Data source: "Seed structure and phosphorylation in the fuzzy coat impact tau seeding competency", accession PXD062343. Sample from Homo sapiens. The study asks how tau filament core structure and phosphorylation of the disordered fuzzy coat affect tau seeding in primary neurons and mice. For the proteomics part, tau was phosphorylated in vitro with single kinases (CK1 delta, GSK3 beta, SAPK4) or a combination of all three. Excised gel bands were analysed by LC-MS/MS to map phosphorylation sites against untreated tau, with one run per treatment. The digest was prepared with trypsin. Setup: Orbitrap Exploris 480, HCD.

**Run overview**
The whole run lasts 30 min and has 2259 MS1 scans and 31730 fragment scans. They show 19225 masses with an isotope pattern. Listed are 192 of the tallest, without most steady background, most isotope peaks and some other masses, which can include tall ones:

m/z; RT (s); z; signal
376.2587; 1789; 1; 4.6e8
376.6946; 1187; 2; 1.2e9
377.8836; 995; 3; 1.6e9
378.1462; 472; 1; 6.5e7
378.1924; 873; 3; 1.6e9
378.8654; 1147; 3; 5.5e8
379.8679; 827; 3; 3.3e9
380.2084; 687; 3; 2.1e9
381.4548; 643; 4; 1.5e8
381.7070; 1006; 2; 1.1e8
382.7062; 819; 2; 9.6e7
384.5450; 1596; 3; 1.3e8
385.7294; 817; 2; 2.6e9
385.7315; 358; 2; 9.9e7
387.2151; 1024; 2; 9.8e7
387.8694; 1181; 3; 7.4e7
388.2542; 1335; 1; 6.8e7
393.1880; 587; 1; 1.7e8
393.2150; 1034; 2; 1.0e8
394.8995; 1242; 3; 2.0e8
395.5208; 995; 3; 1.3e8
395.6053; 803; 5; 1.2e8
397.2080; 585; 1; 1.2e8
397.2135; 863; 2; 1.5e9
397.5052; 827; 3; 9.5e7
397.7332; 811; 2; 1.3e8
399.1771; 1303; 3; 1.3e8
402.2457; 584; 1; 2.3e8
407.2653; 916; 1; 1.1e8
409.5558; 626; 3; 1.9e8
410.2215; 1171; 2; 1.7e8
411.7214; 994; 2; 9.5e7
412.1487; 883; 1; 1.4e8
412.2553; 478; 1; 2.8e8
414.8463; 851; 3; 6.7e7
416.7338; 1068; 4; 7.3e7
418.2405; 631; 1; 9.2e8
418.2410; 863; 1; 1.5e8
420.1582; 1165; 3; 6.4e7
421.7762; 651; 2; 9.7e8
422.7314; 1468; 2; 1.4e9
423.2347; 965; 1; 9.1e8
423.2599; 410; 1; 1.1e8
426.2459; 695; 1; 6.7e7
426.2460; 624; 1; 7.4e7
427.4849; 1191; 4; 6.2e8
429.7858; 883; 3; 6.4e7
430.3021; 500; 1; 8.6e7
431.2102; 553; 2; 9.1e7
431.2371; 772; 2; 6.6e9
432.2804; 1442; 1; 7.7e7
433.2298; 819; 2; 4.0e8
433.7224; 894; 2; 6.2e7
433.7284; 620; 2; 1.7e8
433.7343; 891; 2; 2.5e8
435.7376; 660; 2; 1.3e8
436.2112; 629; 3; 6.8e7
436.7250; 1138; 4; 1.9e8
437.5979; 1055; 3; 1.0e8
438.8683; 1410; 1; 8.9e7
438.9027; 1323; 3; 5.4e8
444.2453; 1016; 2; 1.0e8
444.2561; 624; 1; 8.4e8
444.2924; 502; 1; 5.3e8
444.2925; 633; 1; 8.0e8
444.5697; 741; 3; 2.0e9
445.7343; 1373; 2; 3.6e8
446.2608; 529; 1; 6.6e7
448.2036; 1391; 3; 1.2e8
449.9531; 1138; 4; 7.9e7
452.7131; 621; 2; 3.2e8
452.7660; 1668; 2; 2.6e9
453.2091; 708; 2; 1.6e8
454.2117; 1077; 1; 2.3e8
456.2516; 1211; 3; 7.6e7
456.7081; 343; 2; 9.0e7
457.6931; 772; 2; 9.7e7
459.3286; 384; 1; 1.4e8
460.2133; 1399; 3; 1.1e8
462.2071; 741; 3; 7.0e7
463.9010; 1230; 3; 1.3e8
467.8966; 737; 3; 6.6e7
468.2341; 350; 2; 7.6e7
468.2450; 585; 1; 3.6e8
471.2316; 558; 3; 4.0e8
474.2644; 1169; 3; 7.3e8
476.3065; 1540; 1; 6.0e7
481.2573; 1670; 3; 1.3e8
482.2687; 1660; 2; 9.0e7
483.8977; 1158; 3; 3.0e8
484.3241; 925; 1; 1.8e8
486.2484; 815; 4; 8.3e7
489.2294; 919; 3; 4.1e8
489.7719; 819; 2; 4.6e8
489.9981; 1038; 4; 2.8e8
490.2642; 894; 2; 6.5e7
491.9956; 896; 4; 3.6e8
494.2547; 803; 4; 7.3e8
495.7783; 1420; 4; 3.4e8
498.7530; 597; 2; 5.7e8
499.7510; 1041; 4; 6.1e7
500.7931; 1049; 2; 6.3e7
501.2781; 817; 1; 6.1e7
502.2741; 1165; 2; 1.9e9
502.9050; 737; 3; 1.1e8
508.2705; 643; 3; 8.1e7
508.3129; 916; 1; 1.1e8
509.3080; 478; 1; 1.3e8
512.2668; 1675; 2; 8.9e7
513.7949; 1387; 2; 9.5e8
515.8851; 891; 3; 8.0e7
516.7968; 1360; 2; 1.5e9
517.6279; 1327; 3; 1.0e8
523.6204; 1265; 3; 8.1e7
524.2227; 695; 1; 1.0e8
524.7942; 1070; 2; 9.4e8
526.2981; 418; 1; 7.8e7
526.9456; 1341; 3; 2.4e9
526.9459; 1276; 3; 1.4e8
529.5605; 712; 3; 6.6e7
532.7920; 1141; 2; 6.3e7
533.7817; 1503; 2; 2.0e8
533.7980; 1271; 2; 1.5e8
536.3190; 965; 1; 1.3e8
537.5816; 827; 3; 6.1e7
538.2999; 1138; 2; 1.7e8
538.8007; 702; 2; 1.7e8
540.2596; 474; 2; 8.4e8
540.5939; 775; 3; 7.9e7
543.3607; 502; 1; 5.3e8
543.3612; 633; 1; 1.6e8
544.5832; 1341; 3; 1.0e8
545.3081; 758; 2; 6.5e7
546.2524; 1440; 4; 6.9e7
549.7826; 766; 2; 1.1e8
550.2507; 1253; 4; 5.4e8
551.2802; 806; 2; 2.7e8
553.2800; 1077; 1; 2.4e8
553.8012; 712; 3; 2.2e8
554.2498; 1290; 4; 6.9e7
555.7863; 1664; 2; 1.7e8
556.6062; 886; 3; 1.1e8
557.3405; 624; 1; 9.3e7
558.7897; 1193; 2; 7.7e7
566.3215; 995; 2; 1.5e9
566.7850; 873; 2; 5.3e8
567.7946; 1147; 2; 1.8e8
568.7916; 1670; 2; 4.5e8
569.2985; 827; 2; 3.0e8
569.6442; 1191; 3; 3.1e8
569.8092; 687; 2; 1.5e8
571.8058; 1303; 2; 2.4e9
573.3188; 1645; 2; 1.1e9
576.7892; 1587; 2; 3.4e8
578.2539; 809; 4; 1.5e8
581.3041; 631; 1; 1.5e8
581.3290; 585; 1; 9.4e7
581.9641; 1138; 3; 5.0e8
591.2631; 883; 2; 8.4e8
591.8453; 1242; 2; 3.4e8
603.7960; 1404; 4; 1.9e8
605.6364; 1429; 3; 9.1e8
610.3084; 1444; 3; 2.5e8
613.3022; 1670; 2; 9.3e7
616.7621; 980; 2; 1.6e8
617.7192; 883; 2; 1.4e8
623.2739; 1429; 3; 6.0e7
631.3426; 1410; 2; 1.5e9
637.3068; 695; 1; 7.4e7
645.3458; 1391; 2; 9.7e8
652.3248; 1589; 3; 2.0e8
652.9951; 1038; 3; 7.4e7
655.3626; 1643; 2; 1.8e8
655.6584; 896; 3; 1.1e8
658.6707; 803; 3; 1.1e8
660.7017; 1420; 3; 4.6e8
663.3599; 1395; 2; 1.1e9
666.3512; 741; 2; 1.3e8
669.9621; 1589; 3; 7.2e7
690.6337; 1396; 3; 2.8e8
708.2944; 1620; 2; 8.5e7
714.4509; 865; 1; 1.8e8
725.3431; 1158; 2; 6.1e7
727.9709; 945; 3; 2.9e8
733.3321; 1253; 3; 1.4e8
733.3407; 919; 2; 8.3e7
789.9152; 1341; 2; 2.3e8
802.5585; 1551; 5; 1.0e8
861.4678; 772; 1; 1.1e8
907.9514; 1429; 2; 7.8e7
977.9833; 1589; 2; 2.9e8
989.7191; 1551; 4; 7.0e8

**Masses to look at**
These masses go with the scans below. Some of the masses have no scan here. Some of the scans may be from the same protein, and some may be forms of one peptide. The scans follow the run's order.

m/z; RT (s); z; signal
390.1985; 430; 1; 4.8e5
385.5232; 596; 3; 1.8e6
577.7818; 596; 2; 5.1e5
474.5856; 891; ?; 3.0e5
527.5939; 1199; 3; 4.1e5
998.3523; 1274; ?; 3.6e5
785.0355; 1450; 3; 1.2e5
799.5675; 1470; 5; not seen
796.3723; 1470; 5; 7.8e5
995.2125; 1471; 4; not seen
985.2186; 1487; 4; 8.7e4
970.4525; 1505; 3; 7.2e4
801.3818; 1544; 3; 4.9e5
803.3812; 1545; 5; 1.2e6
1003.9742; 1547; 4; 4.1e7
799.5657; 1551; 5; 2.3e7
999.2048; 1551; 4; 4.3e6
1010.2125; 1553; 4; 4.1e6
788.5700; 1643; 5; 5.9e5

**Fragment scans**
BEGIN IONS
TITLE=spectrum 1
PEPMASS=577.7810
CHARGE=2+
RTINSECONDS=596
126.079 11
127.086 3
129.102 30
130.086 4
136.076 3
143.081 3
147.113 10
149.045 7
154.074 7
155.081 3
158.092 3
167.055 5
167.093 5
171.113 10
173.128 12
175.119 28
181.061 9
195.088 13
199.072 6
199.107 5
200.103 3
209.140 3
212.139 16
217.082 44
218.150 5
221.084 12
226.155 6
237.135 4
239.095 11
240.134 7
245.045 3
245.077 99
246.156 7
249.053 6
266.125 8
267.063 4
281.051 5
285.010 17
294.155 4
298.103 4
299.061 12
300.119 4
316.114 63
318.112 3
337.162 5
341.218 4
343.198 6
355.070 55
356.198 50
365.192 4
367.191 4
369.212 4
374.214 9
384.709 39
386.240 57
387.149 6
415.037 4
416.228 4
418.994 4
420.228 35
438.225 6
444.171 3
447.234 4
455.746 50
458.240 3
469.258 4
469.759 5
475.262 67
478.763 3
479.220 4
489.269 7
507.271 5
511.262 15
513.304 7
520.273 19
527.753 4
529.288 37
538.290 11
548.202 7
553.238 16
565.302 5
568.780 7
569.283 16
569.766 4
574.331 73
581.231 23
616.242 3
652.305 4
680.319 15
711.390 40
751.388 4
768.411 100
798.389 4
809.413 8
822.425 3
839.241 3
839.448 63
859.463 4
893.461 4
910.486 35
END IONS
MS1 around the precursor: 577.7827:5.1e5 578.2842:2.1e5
Leading candidate: DEAAGHVTQAR
Confidence: secure, 99%
Labelled peaks:
143.081 int. AA
158.092 y1-NH3
167.093 int. GH-CO
175.119 y1
195.088 int. GH
200.103 int. QA
209.140 int. HV-CO
217.082 a2
237.135 int. HV
245.077 b2
246.156 y2
266.125 int. AGH
294.155 int. GHV
298.103 b3-H2O
316.114 b3
337.162 int. AAGH
356.198 y6 2+
365.192 int. AGHV
374.214 y3
384.709 y7 2+
387.149 b4
420.228 y8 2+
444.171 b5
447.234 y9-NH3 2+
455.746 y9 2+
458.240 y4-NH3
475.262 y4
511.262 y10-H2O 2+
520.273 y10 2+
553.238 a6
568.780 precursor-H2O 2+
574.331 y5
581.231 b6
711.390 y6
751.388 y7-NH3
768.411 y7
822.425 y8-NH3
839.448 y8
893.461 y9-NH3
910.486 y9

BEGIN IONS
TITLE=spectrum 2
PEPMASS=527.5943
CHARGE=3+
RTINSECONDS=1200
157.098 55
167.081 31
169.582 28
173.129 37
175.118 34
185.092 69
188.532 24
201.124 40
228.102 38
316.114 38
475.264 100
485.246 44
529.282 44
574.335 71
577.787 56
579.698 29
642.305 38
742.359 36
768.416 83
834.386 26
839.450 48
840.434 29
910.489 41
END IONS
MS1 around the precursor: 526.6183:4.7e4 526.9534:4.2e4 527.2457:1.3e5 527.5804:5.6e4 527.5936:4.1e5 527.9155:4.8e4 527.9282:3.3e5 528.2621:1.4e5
Against scan 1, the neutral mass is about 426.21 Da heavier. The peaks in common include that scan's y1, y4, y5, y7, y8 and y9.
Leading candidate: PSLEDEAAGHVTQAR
Confidence: secure, 99%
Labelled peaks:
157.098 a2
167.081 b2-H2O
173.129 int. SL-CO
175.118 y1
185.092 b2
201.124 int. SL
316.114 int. DEA
475.264 y4
574.335 y5
577.787 y11 2+
642.305 y12 2+
742.359 y14 2+
768.416 y7
839.450 y8
910.489 y9

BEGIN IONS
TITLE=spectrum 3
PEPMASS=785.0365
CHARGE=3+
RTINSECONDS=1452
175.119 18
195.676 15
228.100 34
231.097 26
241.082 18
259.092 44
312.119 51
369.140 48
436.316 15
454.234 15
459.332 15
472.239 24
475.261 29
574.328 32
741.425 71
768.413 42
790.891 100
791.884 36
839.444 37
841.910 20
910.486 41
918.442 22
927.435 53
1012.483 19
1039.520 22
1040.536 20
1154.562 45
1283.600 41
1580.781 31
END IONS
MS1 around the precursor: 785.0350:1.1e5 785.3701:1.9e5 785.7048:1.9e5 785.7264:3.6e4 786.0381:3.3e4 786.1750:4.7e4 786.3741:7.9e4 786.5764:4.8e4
Relative to scan 2, this peptide measures about 772.33 Da heavier. Recurring here: that scan's y1, y4, y5, y7, y8 and y9.
Leading candidate: EEAGIGDTPSLEDEAAGHVTQAR
Confidence: secure, 99%
Labelled peaks:
175.119 y1
231.097 a2
241.082 b2-H2O
259.092 b2
312.119 b3-H2O
369.140 b4-H2O
475.261 y4
574.328 y5
768.413 y7
790.891 y15 2+
839.444 y8
910.486 y9
918.442 y18-H2O 2+
927.435 y18 2+
1012.483 y20 2+
1039.520 y10
1154.562 y11
1283.600 y12
1580.781 y15

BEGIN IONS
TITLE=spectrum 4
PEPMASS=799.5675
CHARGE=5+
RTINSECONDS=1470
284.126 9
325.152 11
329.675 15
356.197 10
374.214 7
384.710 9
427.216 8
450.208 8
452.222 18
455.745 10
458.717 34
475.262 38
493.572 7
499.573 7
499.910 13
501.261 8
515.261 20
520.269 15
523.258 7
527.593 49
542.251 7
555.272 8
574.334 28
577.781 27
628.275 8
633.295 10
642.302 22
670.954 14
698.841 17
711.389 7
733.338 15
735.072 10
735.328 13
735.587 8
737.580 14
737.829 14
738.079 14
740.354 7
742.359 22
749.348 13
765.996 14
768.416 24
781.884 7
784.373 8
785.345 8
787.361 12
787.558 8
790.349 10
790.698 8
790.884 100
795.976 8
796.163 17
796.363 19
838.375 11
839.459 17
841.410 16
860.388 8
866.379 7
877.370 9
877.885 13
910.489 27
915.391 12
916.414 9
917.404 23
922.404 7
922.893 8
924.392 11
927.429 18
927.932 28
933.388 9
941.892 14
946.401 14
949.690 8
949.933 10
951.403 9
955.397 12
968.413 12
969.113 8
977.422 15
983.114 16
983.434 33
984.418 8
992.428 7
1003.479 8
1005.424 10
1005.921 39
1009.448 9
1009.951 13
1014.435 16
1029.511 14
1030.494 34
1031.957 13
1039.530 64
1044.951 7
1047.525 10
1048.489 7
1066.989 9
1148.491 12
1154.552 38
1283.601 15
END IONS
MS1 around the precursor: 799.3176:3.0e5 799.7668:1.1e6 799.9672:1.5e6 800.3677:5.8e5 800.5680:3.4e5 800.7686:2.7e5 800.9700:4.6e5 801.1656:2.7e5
Leading candidate: QAAAQPHTEIPEGTTAEEAGIGDTPSLEDEAAGHVTQAR with a potassium ion in place of a proton (+37.956 Da) (unlocalised)
Confidence: uncertain, 40%
Labelled peaks:
325.152 b4-NH3
356.197 y6 2+
374.214 y3
384.710 y7 2+
427.216 int. PSLE
452.222 b5-H2O
455.745 y9 2+
458.717 b9-H2O 2+
475.262 y4
515.261 b10-H2O 2+
520.269 y10 2+
527.593 y15 3+
574.334 y5
577.781 y11 2+
633.295 y12-H2O 2+
642.302 y12 2+
698.841 y13 2+
711.389 y6
735.328 b14 2+
742.359 y14 2+
768.416 y7
781.884 y15-H2O 2+
790.884 y15 2+
795.976 precursor-H2O 5+
796.163 precursor-NH3 5+
796.363 precursor-NH3 5+ iso1
839.459 y8
841.410 y16 2+
877.370 b17-NH3 2+
910.489 y9
916.414 b9-H2O
917.404 b9-NH3
927.429 y18 2+
927.932 y18 2+ iso1
941.892 b18-NH3 2+
977.422 b19-NH3 2+
983.114 y29 3+
1003.479 y20-H2O 2+
1005.424 b20-H2O 2+
1005.921 b20-NH3 2+
1014.435 b20 2+
1029.511 b10-H2O
1030.494 b10-NH3
1039.530 y10
1047.525 b10
1148.491 b23-NH3 2+
1154.552 y11
1283.601 y12

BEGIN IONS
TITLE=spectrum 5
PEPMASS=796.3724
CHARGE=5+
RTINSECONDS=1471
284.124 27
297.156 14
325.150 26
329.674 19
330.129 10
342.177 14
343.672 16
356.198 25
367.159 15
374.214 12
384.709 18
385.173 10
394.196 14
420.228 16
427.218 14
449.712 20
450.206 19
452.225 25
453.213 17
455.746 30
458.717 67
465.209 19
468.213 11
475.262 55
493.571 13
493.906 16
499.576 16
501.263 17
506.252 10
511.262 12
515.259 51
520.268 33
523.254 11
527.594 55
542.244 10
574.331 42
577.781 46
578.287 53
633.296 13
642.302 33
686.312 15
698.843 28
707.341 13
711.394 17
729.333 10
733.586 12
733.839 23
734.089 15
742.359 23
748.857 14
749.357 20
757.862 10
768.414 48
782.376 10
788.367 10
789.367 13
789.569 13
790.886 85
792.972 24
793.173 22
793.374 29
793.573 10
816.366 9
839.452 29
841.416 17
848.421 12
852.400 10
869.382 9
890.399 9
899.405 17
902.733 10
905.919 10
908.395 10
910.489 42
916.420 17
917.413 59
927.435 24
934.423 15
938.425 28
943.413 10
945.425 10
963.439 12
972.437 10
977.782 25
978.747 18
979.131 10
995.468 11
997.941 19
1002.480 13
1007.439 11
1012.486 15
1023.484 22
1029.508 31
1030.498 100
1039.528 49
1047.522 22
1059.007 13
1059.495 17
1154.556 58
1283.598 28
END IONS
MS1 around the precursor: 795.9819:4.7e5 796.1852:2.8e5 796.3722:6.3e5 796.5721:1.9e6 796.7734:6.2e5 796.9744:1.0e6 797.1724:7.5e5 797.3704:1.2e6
Relative to scan 3, this peptide measures about 1624.74 Da heavier. Recurring here: scan 3's y5, y7, y8, y9, y10, y11, y12 and y15 2+.
Leading candidate: QAAAQPHTEIPEGTTAEEAGIGDTPSLEDEAAGHVTQAR with a sodium ion in place of a proton (+21.982 Da) (unlocalised)
Confidence: probable, 90%
Labelled peaks:
284.124 int. PEG
297.156 int. AQP
325.150 b4-NH3
330.129 int. AEE
342.177 b4
343.672 b7-H2O 2+
356.198 y6 2+
374.214 y3
384.709 y7 2+
385.173 int. PEGT
394.196 b8-H2O 2+
420.228 y8 2+
427.218 int. PSLE
452.225 b5-H2O
453.213 b5-NH3
455.746 y9 2+
458.717 b9-H2O 2+
465.209 int. PHTE
475.262 y4
511.262 y10-H2O 2+
515.259 b10-H2O 2+
520.268 y10 2+
527.594 y15 3+
542.244 int. PSLED
574.331 y5
577.781 y11 2+
578.287 y11 2+ iso1
633.296 y12-H2O 2+
642.302 y12 2+
698.843 y13 2+
707.341 b14-H2O 2+
711.394 y6
742.359 y14 2+
757.862 b15-H2O 2+
768.414 y7
782.376 y15-NH3 2+
788.367 b8-NH3
790.886 y15 2+
792.972 precursor-NH3 5+
793.173 precursor-NH3 5+ iso1
793.374 precursor-NH3 5+ iso2
793.573 precursor-NH3 5+ iso3
839.452 y8
841.416 y16 2+
910.489 y9
916.420 b9-H2O
917.413 b9-NH3
938.425 y18 2+
945.425 y28 3+
977.782 y29 3+
995.468 b20 2+
1023.484 y20 2+
1029.508 b10-H2O
1030.498 b10-NH3
1039.528 y10
1047.522 b10
1059.007 y21 2+
1154.556 y11
1283.598 y12

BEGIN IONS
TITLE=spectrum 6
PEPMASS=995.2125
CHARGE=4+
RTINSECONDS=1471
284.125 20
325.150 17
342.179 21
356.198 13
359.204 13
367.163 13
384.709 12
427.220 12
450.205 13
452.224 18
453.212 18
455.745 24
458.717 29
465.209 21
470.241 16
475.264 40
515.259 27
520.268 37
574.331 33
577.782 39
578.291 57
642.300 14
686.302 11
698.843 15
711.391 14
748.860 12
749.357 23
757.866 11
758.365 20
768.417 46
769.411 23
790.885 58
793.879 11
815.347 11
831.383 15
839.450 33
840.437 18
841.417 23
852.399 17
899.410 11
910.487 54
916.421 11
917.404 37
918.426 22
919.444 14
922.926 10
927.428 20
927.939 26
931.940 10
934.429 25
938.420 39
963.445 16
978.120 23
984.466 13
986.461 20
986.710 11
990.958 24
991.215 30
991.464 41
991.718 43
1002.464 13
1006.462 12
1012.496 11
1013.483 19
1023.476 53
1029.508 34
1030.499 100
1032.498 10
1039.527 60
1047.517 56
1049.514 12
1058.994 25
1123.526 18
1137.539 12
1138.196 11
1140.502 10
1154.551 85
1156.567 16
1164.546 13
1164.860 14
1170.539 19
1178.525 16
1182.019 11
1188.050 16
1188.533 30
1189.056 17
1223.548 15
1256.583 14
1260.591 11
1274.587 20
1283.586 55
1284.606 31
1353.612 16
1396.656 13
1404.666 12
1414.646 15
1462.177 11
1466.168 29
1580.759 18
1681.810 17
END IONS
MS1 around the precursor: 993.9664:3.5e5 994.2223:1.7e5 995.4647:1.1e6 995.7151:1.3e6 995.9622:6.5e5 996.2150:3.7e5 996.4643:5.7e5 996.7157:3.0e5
The same neutral mass as scan 5, in a different charge state and at about the same time. The peaks in common include that scan's y12, y12 2+, y13 2+, y15 2+, y16 2+, y18 2+, y20 2+ and y21 2+.
Leading candidate: QAAAQPHTEIPEGTTAEEAGIGDTPSLEDEAAGHVTQAR and a sodium ion in place of a proton (+21.982 Da), position not fixed by the fragments
Confidence: probable, 90%
Labelled peaks:
284.125 int. PEG
325.150 b4-NH3
342.179 b4
356.198 y6 2+
384.709 y7 2+
427.220 int. PSLE
452.224 b5-H2O
453.212 b5-NH3
455.745 y9 2+
458.717 b9-H2O 2+
465.209 int. PHTE
470.241 b5
475.264 y4
515.259 b10-H2O 2+
520.268 y10 2+
574.331 y5
577.782 y11 2+
578.291 int. PHTEI
642.300 y12 2+
698.843 y13 2+
711.391 y6
749.357 y22 3+
757.866 b15-H2O 2+
758.365 b15-NH3 2+
768.417 y7
790.885 y15 2+
793.879 b16-NH3 2+
839.450 y8
841.417 y16 2+
910.487 y9
916.421 b9-H2O
917.404 b9-NH3
922.926 b18-NH3 2+
934.429 b9
938.420 y18 2+
986.461 b20-H2O 2+
990.958 precursor-NH3 4+
991.215 precursor-NH3 4+ iso1
991.464 precursor-NH3 4+ iso2
991.718 precursor-NH3 4+ iso3
1023.476 y20 2+
1029.508 b10-H2O
1030.499 b10-NH3
1039.527 y10
1047.517 b10
1058.994 y21 2+
1123.526 y22 2+
1137.539 y11-NH3
1140.502 b23-NH3 2+
1154.551 y11
1188.050 y23 2+
1223.548 y24 2+
1256.583 b12-NH3
1283.586 y12
1396.656 y13
1414.646 b14-NH3
1466.168 y29 2+
1580.759 y15
1681.810 y16

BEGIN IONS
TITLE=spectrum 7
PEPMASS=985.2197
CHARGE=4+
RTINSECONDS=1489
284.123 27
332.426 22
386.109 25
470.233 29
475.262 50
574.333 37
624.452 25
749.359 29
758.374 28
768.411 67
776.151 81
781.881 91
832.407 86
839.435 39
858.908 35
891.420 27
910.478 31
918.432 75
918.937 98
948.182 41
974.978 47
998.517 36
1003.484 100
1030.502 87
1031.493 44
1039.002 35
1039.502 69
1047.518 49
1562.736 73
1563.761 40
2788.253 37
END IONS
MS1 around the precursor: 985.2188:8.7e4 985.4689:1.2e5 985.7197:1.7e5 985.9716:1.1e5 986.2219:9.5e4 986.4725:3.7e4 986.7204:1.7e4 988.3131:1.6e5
Leading candidate: QAAAQPHTEIPEGTTAEEAGIGDTPS[Dehydrated]LEDEAAGHVTQAR
Confidence: outside chance, 15%
Other contenders: QAAAQPHTEIPEGTTAEEAGIGDTPSLE[Dehydrated]DEAAGHVTQAR (outside chance, 10%); QAAAQPHTEIPEGTTAEEAGIGDTPSLEDE[Dehydrated]AAGHVTQAR (outside chance, 10%); QAAAQPHTEIPEGTTAEEAGIGDTPSLED[Dehydrated]EAAGHVTQAR (outside chance, 5%)
Positional isomers that this scan does not fully resolve.
Labelled peaks, taking the likeliest candidate:
284.123 int. PEG
470.233 b5
475.262 y4
574.333 y5
768.411 y7
781.881 y15 2+
832.407 y16 2+
839.435 y8
910.478 y9
918.432 y18 2+
918.937 y18 2+ iso1
974.978 y19 2+
1003.484 y20 2+
1030.502 b10-NH3
1039.002 y21 2+
1039.502 y21 2+ iso1
1047.518 b10
1562.736 y15

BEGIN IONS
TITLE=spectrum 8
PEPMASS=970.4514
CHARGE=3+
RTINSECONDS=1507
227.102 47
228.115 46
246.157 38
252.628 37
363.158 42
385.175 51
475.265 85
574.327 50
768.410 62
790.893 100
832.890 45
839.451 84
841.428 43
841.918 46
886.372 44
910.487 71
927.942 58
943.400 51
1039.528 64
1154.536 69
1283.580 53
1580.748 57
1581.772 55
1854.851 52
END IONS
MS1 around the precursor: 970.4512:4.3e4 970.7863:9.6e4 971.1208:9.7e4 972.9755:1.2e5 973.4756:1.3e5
Relative to scan 3, the neutral mass is about 556.24 Da heavier. The peaks in common include that scan's y7, y8, y9, y10, y11, y12, y15 and y15 2+.
Leading candidate: PEGTTAEEAGIGDTPSLEDEAAGHVTQAR
Confidence: secure, 99%
Labelled peaks:
227.102 b2
246.157 y2
385.175 b4
475.265 y4
574.327 y5
768.410 y7
790.893 y15 2+
832.890 y16-NH3 2+
839.451 y8
886.372 b9
910.487 y9
943.400 b10
1039.528 y10
1154.536 y11
1283.580 y12
1580.748 y15

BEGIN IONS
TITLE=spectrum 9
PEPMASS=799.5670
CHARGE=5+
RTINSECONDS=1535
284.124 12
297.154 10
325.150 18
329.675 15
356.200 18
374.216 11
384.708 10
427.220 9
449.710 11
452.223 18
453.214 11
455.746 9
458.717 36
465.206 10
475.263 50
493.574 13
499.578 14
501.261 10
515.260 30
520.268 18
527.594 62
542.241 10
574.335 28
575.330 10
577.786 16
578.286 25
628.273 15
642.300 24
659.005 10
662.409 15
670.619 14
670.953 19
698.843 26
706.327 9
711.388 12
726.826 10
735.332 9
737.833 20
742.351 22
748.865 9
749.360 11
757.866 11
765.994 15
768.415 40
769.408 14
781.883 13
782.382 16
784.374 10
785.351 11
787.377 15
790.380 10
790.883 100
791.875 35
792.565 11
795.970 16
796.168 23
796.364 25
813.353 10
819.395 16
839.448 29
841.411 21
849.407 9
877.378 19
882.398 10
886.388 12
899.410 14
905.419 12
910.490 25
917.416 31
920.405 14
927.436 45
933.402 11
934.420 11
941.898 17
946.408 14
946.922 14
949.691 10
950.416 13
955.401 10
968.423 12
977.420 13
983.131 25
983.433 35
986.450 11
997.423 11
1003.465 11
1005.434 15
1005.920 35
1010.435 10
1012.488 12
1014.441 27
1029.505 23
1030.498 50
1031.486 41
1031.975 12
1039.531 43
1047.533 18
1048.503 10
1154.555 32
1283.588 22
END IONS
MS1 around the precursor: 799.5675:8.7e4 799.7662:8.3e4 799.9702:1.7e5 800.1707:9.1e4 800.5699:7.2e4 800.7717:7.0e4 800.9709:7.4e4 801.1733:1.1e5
Compared with scan 5, the neutral mass is about 15.97 Da heavier. Shared peaks include scan 5's y11 2+, y12, y12 2+, y13 2+, y14 2+, y15 2+, y15 3+ and y16 2+.
Leading candidate: QAAAQPHTEIPEGTTAEEAGIGDTPSLEDEAAGHVTQAR + a calcium ion in place of two protons (+37.947 Da) (site open)
Confidence: probable, 90%
Labelled peaks:
297.154 int. AQP
325.150 b4-NH3
356.200 y6 2+
374.216 y3
384.708 y7 2+
427.220 int. PSLE
452.223 b5-H2O
453.214 b5-NH3
455.746 y9 2+
458.717 b9-H2O 2+
465.206 int. PHTE
475.263 y4
515.260 b10-H2O 2+
520.268 y10 2+
527.594 y15 3+
574.335 y5
577.786 y11 2+
642.300 y12 2+
698.843 y13 2+
711.388 y6
735.332 b14 2+
742.351 y14 2+
768.415 y7
781.883 y15-H2O 2+
782.382 y15-NH3 2+
787.377 b8-H2O
790.883 y15 2+
795.970 precursor-H2O 5+
796.168 precursor-NH3 5+
796.364 precursor-NH3 5+ iso1
839.448 y8
841.411 y16 2+
877.378 b17-NH3 2+
910.490 y9
917.416 b9-NH3
927.436 y18 2+
934.420 b9
941.898 b18-NH3 2+
950.416 b18 2+
977.420 b19-NH3 2+
1003.465 y20-H2O 2+
1005.434 b20-H2O 2+
1005.920 b20-NH3 2+
1012.488 y20 2+
1014.441 b20 2+
1029.505 b10-H2O
1030.498 b10-NH3
1039.531 y10
1047.533 b10
1154.555 y11
1283.588 y12

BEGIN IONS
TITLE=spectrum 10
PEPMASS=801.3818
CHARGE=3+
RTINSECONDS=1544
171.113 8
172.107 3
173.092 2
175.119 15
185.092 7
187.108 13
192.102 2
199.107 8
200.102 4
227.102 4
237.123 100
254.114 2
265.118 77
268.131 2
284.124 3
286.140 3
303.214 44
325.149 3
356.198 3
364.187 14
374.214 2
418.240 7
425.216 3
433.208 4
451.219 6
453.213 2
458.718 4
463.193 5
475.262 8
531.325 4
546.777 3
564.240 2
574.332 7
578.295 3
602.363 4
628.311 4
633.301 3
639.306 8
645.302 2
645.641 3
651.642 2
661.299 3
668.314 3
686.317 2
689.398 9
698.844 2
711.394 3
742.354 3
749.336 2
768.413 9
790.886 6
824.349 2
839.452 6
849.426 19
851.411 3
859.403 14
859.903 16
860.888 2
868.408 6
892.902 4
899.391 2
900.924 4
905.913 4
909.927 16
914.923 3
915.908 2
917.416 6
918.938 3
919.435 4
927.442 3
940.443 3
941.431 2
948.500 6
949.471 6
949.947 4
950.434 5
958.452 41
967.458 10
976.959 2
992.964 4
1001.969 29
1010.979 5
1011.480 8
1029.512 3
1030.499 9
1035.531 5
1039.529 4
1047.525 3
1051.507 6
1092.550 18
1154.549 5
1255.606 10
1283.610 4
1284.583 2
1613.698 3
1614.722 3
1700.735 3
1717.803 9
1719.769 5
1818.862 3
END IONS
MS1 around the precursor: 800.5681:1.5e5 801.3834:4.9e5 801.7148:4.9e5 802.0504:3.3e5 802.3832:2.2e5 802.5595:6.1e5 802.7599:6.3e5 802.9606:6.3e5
Leading candidate: REAGIGDTPSLEDEAAGHVTQAR, carrying a sodium ion in place of a proton (+21.982 Da) at an undetermined site
Confidence: uncertain, 40%
Labelled peaks:
175.119 y1
356.198 y6 2+
374.214 y3
451.219 b9-H2O 2+
475.262 y4
574.332 y5
633.301 y12-H2O 2+
698.844 y13 2+
711.394 y6
742.354 y14 2+
768.413 y7
790.886 y15 2+
839.452 y8
900.924 y17-H2O 2+
905.913 b18-H2O 2+
909.927 y17 2+
914.923 b18 2+
919.435 b9
1039.529 y10
1154.549 y11
1283.610 y12

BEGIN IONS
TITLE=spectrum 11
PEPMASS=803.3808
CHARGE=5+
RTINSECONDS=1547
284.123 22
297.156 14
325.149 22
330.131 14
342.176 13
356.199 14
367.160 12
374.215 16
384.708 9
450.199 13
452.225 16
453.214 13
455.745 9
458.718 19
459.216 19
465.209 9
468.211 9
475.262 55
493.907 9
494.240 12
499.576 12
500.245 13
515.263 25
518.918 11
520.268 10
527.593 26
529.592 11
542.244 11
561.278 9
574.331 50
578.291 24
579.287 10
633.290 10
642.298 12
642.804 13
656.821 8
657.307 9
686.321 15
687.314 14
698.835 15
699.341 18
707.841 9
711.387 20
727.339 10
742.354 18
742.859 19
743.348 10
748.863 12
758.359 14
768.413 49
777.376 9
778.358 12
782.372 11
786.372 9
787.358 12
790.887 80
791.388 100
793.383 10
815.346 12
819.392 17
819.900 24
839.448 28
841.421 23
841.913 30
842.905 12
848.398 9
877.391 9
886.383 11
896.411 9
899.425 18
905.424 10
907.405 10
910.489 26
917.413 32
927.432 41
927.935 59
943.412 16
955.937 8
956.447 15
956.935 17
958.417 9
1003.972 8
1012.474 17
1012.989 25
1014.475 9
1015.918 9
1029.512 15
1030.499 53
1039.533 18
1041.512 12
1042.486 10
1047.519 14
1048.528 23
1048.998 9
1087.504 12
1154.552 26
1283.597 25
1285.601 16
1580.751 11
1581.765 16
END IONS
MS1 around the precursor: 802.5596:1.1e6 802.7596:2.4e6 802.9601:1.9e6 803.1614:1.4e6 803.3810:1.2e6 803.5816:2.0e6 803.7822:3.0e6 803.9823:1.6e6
Leading candidate: QAAAQPHTEIPE[Carbamidomethyl]GTTAEEAGIGDTPSLEDEAAGHVTQAR
Confidence: outside chance, 20%
Other contenders: QAAAQPHTEIPEGTTAEE[Carbamidomethyl]AGIGDTPSLEDEAAGHVTQAR (outside chance, 20%); QAAAQPHTEIPEGTTAE[Carbamidomethyl]EAGIGDTPSLEDEAAGHVTQAR (outside chance, 20%); QAAAQPHTEIPEGTTAEEAGIGD[Carbamidomethyl]TPSLEDEAAGHVTQAR (outside chance, 10%)
Positional isomers that this scan does not fully resolve.
Labelled peaks, taking the likeliest candidate:
284.123 int. PE[Carbamidomethyl]
297.156 int. AQP
325.149 b4-NH3
330.131 int. AEE
342.176 b4
356.199 y6 2+
374.215 y3
384.708 y7 2+
452.225 b5-H2O
453.214 b5-NH3
455.745 y9 2+
458.718 b9-H2O 2+
459.216 b9-H2O 2+ iso1
465.209 int. PHTE
475.262 y4
515.263 b10-H2O 2+
520.268 y10 2+
527.593 y15 3+
542.244 int. PSLED
561.278 y16 3+
574.331 y5
578.291 int. PHTEI
633.290 y12-H2O 2+
642.298 y12 2+
642.804 y12 2+ iso1
656.821 b12-H2O 2+
657.307 b12-NH3 2+
687.314 b7-NH3
698.835 y13 2+
699.341 y13 2+ iso1
711.387 y6
742.354 y14 2+
742.859 y14 2+ iso1
768.413 y7
782.372 y15-NH3 2+
786.372 b15-H2O 2+
790.887 y15 2+
791.388 y15 2+ iso1
839.448 y8
841.421 y16 2+
910.489 y9
917.413 b9-NH3
927.432 y18 2+
927.935 y18 2+ iso1
1003.972 y20-NH3 2+
1012.474 y20 2+
1029.512 b10-H2O
1030.499 b10-NH3
1039.533 y10
1047.519 b10
1154.552 y11
1283.597 y12
1580.751 y15
1581.765 y15 iso1

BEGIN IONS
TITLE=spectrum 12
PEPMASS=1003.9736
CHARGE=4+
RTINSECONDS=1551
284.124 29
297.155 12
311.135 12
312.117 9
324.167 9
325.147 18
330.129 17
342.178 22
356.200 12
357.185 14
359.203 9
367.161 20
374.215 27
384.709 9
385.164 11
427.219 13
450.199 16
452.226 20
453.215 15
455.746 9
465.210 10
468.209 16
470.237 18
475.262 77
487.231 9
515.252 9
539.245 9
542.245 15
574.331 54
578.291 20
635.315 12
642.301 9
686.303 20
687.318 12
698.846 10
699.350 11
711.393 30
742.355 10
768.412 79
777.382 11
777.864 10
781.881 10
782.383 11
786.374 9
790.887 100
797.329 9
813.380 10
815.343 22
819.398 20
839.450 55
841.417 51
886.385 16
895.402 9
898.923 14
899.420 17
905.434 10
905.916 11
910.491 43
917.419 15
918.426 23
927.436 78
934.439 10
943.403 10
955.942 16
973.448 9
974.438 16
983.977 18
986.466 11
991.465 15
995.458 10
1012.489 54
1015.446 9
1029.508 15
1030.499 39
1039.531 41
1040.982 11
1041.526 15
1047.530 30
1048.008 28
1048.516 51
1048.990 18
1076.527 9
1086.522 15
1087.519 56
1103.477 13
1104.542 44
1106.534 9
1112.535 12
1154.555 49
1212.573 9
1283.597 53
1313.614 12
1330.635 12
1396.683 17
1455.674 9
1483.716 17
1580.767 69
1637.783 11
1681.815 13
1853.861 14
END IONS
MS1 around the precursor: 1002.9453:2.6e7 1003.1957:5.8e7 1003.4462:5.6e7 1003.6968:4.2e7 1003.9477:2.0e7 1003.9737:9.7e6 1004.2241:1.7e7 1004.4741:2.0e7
Leading candidate: QAAAQPHTE[Carbamidomethyl]IPEGTTAEEAGIGDTPSLEDEAAGHVTQAR
Confidence: uncertain, 45%
Other contenders: QAAAQPH[Carbamidomethyl]TEIPEGTTAEEAGIGDTPSLEDEAAGHVTQAR (outside chance, 20%)
Positional isomers that this scan does not fully resolve.
Labelled peaks, taking the likeliest candidate:
284.124 int. PEG
297.155 int. AQP
312.117 int. AEE-H2O
324.167 b4-H2O
325.147 b4-NH3
330.129 int. AEE
342.178 b4
356.200 y6 2+
357.185 y3-NH3
374.215 y3
384.709 y7 2+
427.219 int. PSLE
452.226 b5-H2O
453.215 b5-NH3
455.746 y9 2+
470.237 b5
475.262 y4
487.231 b9-H2O 2+
542.245 int. PSLED
574.331 y5
635.315 int. PHTE[Carbamidomethyl]I
642.301 y12 2+
687.318 b7-NH3
698.846 y13 2+
699.350 y13 2+ iso1
711.393 y6
742.355 y14 2+
768.412 y7
781.881 y15-H2O 2+
782.383 y15-NH3 2+
786.374 b15-H2O 2+
790.887 y15 2+
839.450 y8
841.417 y16 2+
898.923 y17 2+
899.420 y17 2+ iso1
910.491 y9
918.426 y18-H2O 2+
927.436 y18 2+
973.448 b9-H2O
974.438 b9-NH3
983.977 y19 2+
986.466 b19-H2O 2+
991.465 b9
995.458 b19 2+
1012.489 y20 2+
1039.531 y10
1048.008 y21 2+
1048.516 y21 2+ iso1
1086.522 b10-H2O
1087.519 b10-NH3
1104.542 b10
1112.535 y22 2+
1154.555 y11
1212.573 y24 2+
1283.597 y12
1313.614 y26 2+
1330.635 b12
1396.683 y13
1483.716 y14
1580.767 y15
1681.815 y16
1853.861 y18

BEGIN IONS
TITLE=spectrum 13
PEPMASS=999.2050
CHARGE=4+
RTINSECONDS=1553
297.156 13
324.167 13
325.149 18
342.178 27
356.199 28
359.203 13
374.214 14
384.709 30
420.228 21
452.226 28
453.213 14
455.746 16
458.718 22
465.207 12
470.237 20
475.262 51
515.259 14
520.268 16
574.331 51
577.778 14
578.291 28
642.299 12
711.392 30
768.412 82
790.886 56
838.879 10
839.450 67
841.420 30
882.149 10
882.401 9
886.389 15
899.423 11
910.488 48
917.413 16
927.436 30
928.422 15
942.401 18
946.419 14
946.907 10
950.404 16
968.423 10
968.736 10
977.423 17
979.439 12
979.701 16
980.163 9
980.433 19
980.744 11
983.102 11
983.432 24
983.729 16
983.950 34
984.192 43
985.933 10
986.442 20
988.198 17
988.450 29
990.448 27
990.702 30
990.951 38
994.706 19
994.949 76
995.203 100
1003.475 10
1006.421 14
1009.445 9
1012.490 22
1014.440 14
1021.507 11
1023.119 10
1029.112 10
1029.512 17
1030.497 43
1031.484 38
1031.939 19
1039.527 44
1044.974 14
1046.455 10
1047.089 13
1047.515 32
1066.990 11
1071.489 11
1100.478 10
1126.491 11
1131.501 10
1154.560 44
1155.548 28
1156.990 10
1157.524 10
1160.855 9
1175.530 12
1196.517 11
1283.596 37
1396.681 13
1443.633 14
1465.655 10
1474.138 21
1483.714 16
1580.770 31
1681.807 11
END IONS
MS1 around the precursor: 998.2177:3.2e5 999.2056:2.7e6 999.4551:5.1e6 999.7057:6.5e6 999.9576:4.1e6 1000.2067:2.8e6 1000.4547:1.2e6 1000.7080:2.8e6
The same neutral mass as scan 9, in a different charge state and at about the same time. A modification may sit on another residue here, which would move the fragments between the two sites. Shared peaks include that scan's y11, y11 2+, y12, y12 2+, y15 2+, y16 2+, y18 2+ and y20 2+.
Leading candidate: QAAAQPHTEIPEGTTAEEAGIGDTPSLEDEAAGHVTQAR with a calcium ion in place of two protons (+37.947 Da) (unlocalised)
Confidence: probable, 90%
Labelled peaks:
297.156 int. AQP
324.167 b4-H2O
325.149 b4-NH3
342.178 b4
356.199 y6 2+
374.214 y3
384.709 y7 2+
420.228 y8 2+
452.226 b5-H2O
453.213 b5-NH3
455.746 y9 2+
458.718 b9-H2O 2+
465.207 int. PHTE
470.237 b5
475.262 y4
515.259 b10-H2O 2+
520.268 y10 2+
574.331 y5
577.778 y11 2+
578.291 int. PHTEI
642.299 y12 2+
711.392 y6
768.412 y7
790.886 y15 2+
839.450 y8
841.420 y16 2+
910.488 y9
917.413 b9-NH3
927.436 y18 2+
950.404 b18 2+
983.102 y29 3+
983.432 y29 3+ iso1
985.933 b19 2+
986.442 b19 2+ iso1
994.706 precursor-H2O 4+
994.949 precursor-NH3 4+
995.203 precursor-NH3 4+ iso1
1003.475 y20-H2O 2+
1012.490 y20 2+
1014.440 b20 2+
1021.507 y10-H2O
1029.512 b10-H2O
1030.497 b10-NH3
1039.527 y10
1047.515 b10
1154.560 y11
1156.990 b23 2+
1175.530 y34 3+
1283.596 y12
1396.681 y13
1474.138 y29 2+
1483.714 y14
1580.770 y15
1681.807 y16

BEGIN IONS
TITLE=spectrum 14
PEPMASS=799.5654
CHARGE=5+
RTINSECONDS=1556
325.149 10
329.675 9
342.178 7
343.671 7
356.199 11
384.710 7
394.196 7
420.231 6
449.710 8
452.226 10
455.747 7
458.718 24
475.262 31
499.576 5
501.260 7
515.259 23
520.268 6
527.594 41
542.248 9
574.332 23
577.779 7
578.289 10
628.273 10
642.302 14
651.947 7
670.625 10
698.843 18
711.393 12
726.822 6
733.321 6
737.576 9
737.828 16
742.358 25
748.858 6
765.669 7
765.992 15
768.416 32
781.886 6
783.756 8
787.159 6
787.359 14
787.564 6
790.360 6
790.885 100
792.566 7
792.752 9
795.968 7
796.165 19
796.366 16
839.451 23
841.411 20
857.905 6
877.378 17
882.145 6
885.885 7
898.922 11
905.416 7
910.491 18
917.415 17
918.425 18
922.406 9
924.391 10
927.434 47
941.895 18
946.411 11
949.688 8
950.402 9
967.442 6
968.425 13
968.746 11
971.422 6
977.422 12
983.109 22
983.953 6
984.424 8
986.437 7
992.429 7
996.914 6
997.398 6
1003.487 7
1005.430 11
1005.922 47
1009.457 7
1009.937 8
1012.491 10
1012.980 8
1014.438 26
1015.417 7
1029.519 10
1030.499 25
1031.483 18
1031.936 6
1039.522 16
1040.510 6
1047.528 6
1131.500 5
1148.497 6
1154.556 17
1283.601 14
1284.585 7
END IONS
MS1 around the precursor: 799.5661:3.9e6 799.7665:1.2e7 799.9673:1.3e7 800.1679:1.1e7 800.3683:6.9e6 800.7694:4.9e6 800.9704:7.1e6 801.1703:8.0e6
Same neutral mass as scan 13, at another charge and at about the same time. A modification may sit on another residue here, which would move the fragments between the two sites. Recurring here: that scan's y11 2+, y12, y12 2+, y15 2+, y16 2+, y18 2+, y20 2+ and y29 3+.
Leading candidate: QAAAQPHTEIPEGTTAEEAGIGDTPSLEDEAAGHVTQAR with a calcium ion in place of two protons (+37.947 Da); the site is not settled
Confidence: probable, 90%
Labelled peaks:
325.149 b4-NH3
342.178 b4
343.671 b7-H2O 2+
356.199 y6 2+
384.710 y7 2+
394.196 b8-H2O 2+
420.231 y8 2+
452.226 b5-H2O
455.747 y9 2+
458.718 b9-H2O 2+
475.262 y4
515.259 b10-H2O 2+
520.268 y10 2+
527.594 y15 3+
542.248 int. PSLED
574.332 y5
577.779 y11 2+
642.302 y12 2+
698.843 y13 2+
711.393 y6
742.358 y14 2+
768.416 y7
781.886 y15-H2O 2+
790.885 y15 2+
795.968 precursor-H2O 5+
796.165 precursor-NH3 5+
796.366 precursor-NH3 5+ iso1
839.451 y8
841.411 y16 2+
877.378 b17-NH3 2+
885.885 b17 2+
898.922 y17 2+
910.491 y9
917.415 b9-NH3
918.425 y18-H2O 2+
927.434 y18 2+
941.895 b18-NH3 2+
950.402 b18 2+
977.422 b19-NH3 2+
983.109 y29 3+
1003.487 y20-H2O 2+
1005.430 b20-H2O 2+
1005.922 b20-NH3 2+
1012.491 y20 2+
1014.438 b20 2+
1029.519 b10-H2O
1030.499 b10-NH3
1039.522 y10
1047.528 b10
1148.497 b23-NH3 2+
1154.556 y11
1283.601 y12

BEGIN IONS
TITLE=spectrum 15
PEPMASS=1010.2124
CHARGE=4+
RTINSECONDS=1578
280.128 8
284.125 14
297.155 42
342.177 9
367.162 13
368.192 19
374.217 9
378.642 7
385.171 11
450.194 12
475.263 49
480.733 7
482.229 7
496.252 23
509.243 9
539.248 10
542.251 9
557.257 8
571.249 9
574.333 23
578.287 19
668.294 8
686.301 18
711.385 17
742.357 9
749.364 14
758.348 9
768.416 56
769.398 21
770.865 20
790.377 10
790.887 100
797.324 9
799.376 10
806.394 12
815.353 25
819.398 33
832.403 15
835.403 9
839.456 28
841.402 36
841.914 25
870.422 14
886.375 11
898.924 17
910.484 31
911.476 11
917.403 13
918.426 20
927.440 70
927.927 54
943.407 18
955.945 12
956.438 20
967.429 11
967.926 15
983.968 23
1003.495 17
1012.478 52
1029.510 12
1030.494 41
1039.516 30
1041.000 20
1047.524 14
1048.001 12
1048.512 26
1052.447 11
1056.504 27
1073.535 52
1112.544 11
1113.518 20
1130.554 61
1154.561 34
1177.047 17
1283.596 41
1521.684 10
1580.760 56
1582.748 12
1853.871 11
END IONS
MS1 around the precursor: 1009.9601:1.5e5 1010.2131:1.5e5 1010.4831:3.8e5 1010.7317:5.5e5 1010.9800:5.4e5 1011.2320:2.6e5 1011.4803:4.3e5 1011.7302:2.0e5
Leading candidate: QAAAQPHTEIPEGT[Phospho]TAEEAGIGDTPSLEDEAAGHVTQAR at M+2
Confidence: uncertain, 60%
Other contenders: QAAAQPHTEIPEGTT[Phospho]AEEAGIGDTPSLEDEAAGHVTQAR at M+2 (uncertain, 40%)
Positional isomers that this scan does not fully resolve.
Labelled peaks, taking the likeliest candidate:
284.125 int. PEG
297.155 int. AQP
342.177 b4
368.192 int. AAQP
374.217 y3
475.263 y4
574.333 y5
711.385 y6
742.357 y14 2+
768.416 y7
790.887 y15 2+
832.403 y16-H2O 2+
839.456 y8
841.402 y16 2+
898.924 y17 2+
910.484 y9
917.403 b9-NH3
918.426 y18-H2O 2+
927.440 y18 2+
983.968 y19 2+
1003.495 y20-H2O 2+
1012.478 y20 2+
1029.510 b10-H2O
1030.494 b10-NH3
1039.516 y10
1047.524 b10
1048.001 y21 2+
1048.512 y21 2+ iso1
1112.544 y22 2+
1154.561 y11
1177.047 y23 2+
1283.596 y12
1580.760 y15
1853.871 y18

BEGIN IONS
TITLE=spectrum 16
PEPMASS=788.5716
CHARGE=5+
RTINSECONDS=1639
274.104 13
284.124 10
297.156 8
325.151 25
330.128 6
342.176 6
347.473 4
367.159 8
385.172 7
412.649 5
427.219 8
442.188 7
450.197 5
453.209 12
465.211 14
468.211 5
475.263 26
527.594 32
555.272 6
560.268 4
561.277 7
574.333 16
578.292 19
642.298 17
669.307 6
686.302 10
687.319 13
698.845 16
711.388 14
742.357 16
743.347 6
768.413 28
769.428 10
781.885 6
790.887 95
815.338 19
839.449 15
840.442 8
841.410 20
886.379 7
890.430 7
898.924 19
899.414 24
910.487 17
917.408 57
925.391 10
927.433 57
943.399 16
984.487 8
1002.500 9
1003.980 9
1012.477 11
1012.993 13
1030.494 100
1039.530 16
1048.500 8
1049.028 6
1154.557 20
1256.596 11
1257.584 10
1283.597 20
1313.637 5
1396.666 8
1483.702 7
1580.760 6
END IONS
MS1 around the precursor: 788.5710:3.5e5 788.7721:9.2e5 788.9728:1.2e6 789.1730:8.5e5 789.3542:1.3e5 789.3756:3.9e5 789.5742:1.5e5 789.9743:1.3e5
Against scan 6, the neutral mass is about 39.00 Da lighter. Shared peaks include that scan's y11, y12, y12 2+, y13, y13 2+, y15, y15 2+ and y16 2+.
Leading candidate: [Gln->pyro-Glu]-QAAAQPHTEIPEGTTAEEAGIGDTPSLEDEAAGHVTQAR
Confidence: secure, 99%
Labelled peaks:
274.104 int. GDT
284.124 int. PEG
297.156 a4
325.151 b4
330.128 int. AEE
342.176 int. AAAQ
385.172 int. PEGT
427.219 int. PSLE
450.197 b9-H2O 2+
453.209 b5
465.211 int. PHTE
475.263 y4
527.594 y15 3+
555.272 b11-H2O 2+
561.277 y16 3+
574.333 y5
578.292 int. PHTEI
642.298 y12 2+
669.307 b7-H2O
687.319 b7
698.845 y13 2+
711.388 y6
742.357 y14 2+
768.413 y7
781.885 y15-H2O 2+
790.887 y15 2+
839.449 y8
841.410 y16 2+
898.924 y17 2+
899.414 b9-H2O
910.487 y9
917.408 b9
927.433 y18 2+
1002.500 a10
1003.980 y20-NH3 2+
1012.477 y20 2+
1030.494 b10
1039.530 y10
1154.557 y11
1256.596 b12
1283.597 y12
1396.666 y13
1483.702 y14
1580.760 y15

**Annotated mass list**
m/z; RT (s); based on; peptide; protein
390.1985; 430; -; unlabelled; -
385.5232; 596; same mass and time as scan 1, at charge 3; DEAAGHVTQAR; a variant or close relative of MAPT
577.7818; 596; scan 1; DEAAGHVTQAR; a variant or close relative of MAPT
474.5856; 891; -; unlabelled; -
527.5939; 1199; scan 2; PSLEDEAAGHVTQAR; a variant or close relative of MAPT
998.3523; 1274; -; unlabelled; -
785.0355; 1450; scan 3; EEAGIGDTPSLEDEAAGHVTQAR; a variant or close relative of MAPT
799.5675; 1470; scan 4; QAAAQPHTEIPEGTTAEEAGIGDTPSLEDEAAGHVTQAR with a potassium ion in place of a proton (+37.956 Da) (unlocalised) (only a guess); a variant or close relative of MAPT, if the peptide is right
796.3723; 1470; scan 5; QAAAQPHTEIPEGTTAEEAGIGDTPSLEDEAAGHVTQAR with a sodium ion in place of a proton (+21.982 Da) (unlocalised); a variant or close relative of MAPT
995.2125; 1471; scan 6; QAAAQPHTEIPEGTTAEEAGIGDTPSLEDEAAGHVTQAR with a sodium ion in place of a proton (+21.982 Da); the site is not settled; a variant or close relative of MAPT
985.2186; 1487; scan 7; QAAAQPHTEIPEGTTAEEAGIGDTPS[Dehydrated]LEDEAAGHVTQAR (only a guess); a variant or close relative of MAPT, if the peptide is right
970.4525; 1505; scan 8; PEGTTAEEAGIGDTPSLEDEAAGHVTQAR; a variant or close relative of MAPT
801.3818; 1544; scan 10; REAGIGDTPSLEDEAAGHVTQAR with a sodium ion in place of a proton (+21.982 Da); the site is not settled (only a guess); a variant or close relative of MAPT, if the peptide is right
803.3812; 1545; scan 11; QAAAQPHTEIPE[Carbamidomethyl]GTTAEEAGIGDTPSLEDEAAGHVTQAR (only a guess); a variant or close relative of MAPT, if the peptide is right
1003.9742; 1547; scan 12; QAAAQPHTE[Carbamidomethyl]IPEGTTAEEAGIGDTPSLEDEAAGHVTQAR (only a guess); a variant or close relative of MAPT, if the peptide is right
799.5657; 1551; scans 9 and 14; QAAAQPHTEIPEGTTAEEAGIGDTPSLEDEAAGHVTQAR with a calcium ion in place of two protons (+37.947 Da) (unlocalised); a variant or close relative of MAPT
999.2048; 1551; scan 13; QAAAQPHTEIPEGTTAEEAGIGDTPSLEDEAAGHVTQAR plus a calcium ion in place of two protons (+37.947 Da), site not determined; a variant or close relative of MAPT
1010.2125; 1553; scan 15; QAAAQPHTEIPEGT[Phospho]TAEEAGIGDTPSLEDEAAGHVTQAR at M+2 (site uncertain); a variant or close relative of MAPT
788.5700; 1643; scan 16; [Gln->pyro-Glu]-QAAAQPHTEIPEGTTAEEAGIGDTPSLEDEAAGHVTQAR; a variant or close relative of MAPT

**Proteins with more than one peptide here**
- Scans 1, 2, 3, 5, 6, 8, 9, 13, 14, 15 and 16: 5 peptides of Microtubule-associated protein tau (MAPT, P10636) or of its close relatives. Scans 4, 7, 10, 11 and 12 may belong here too.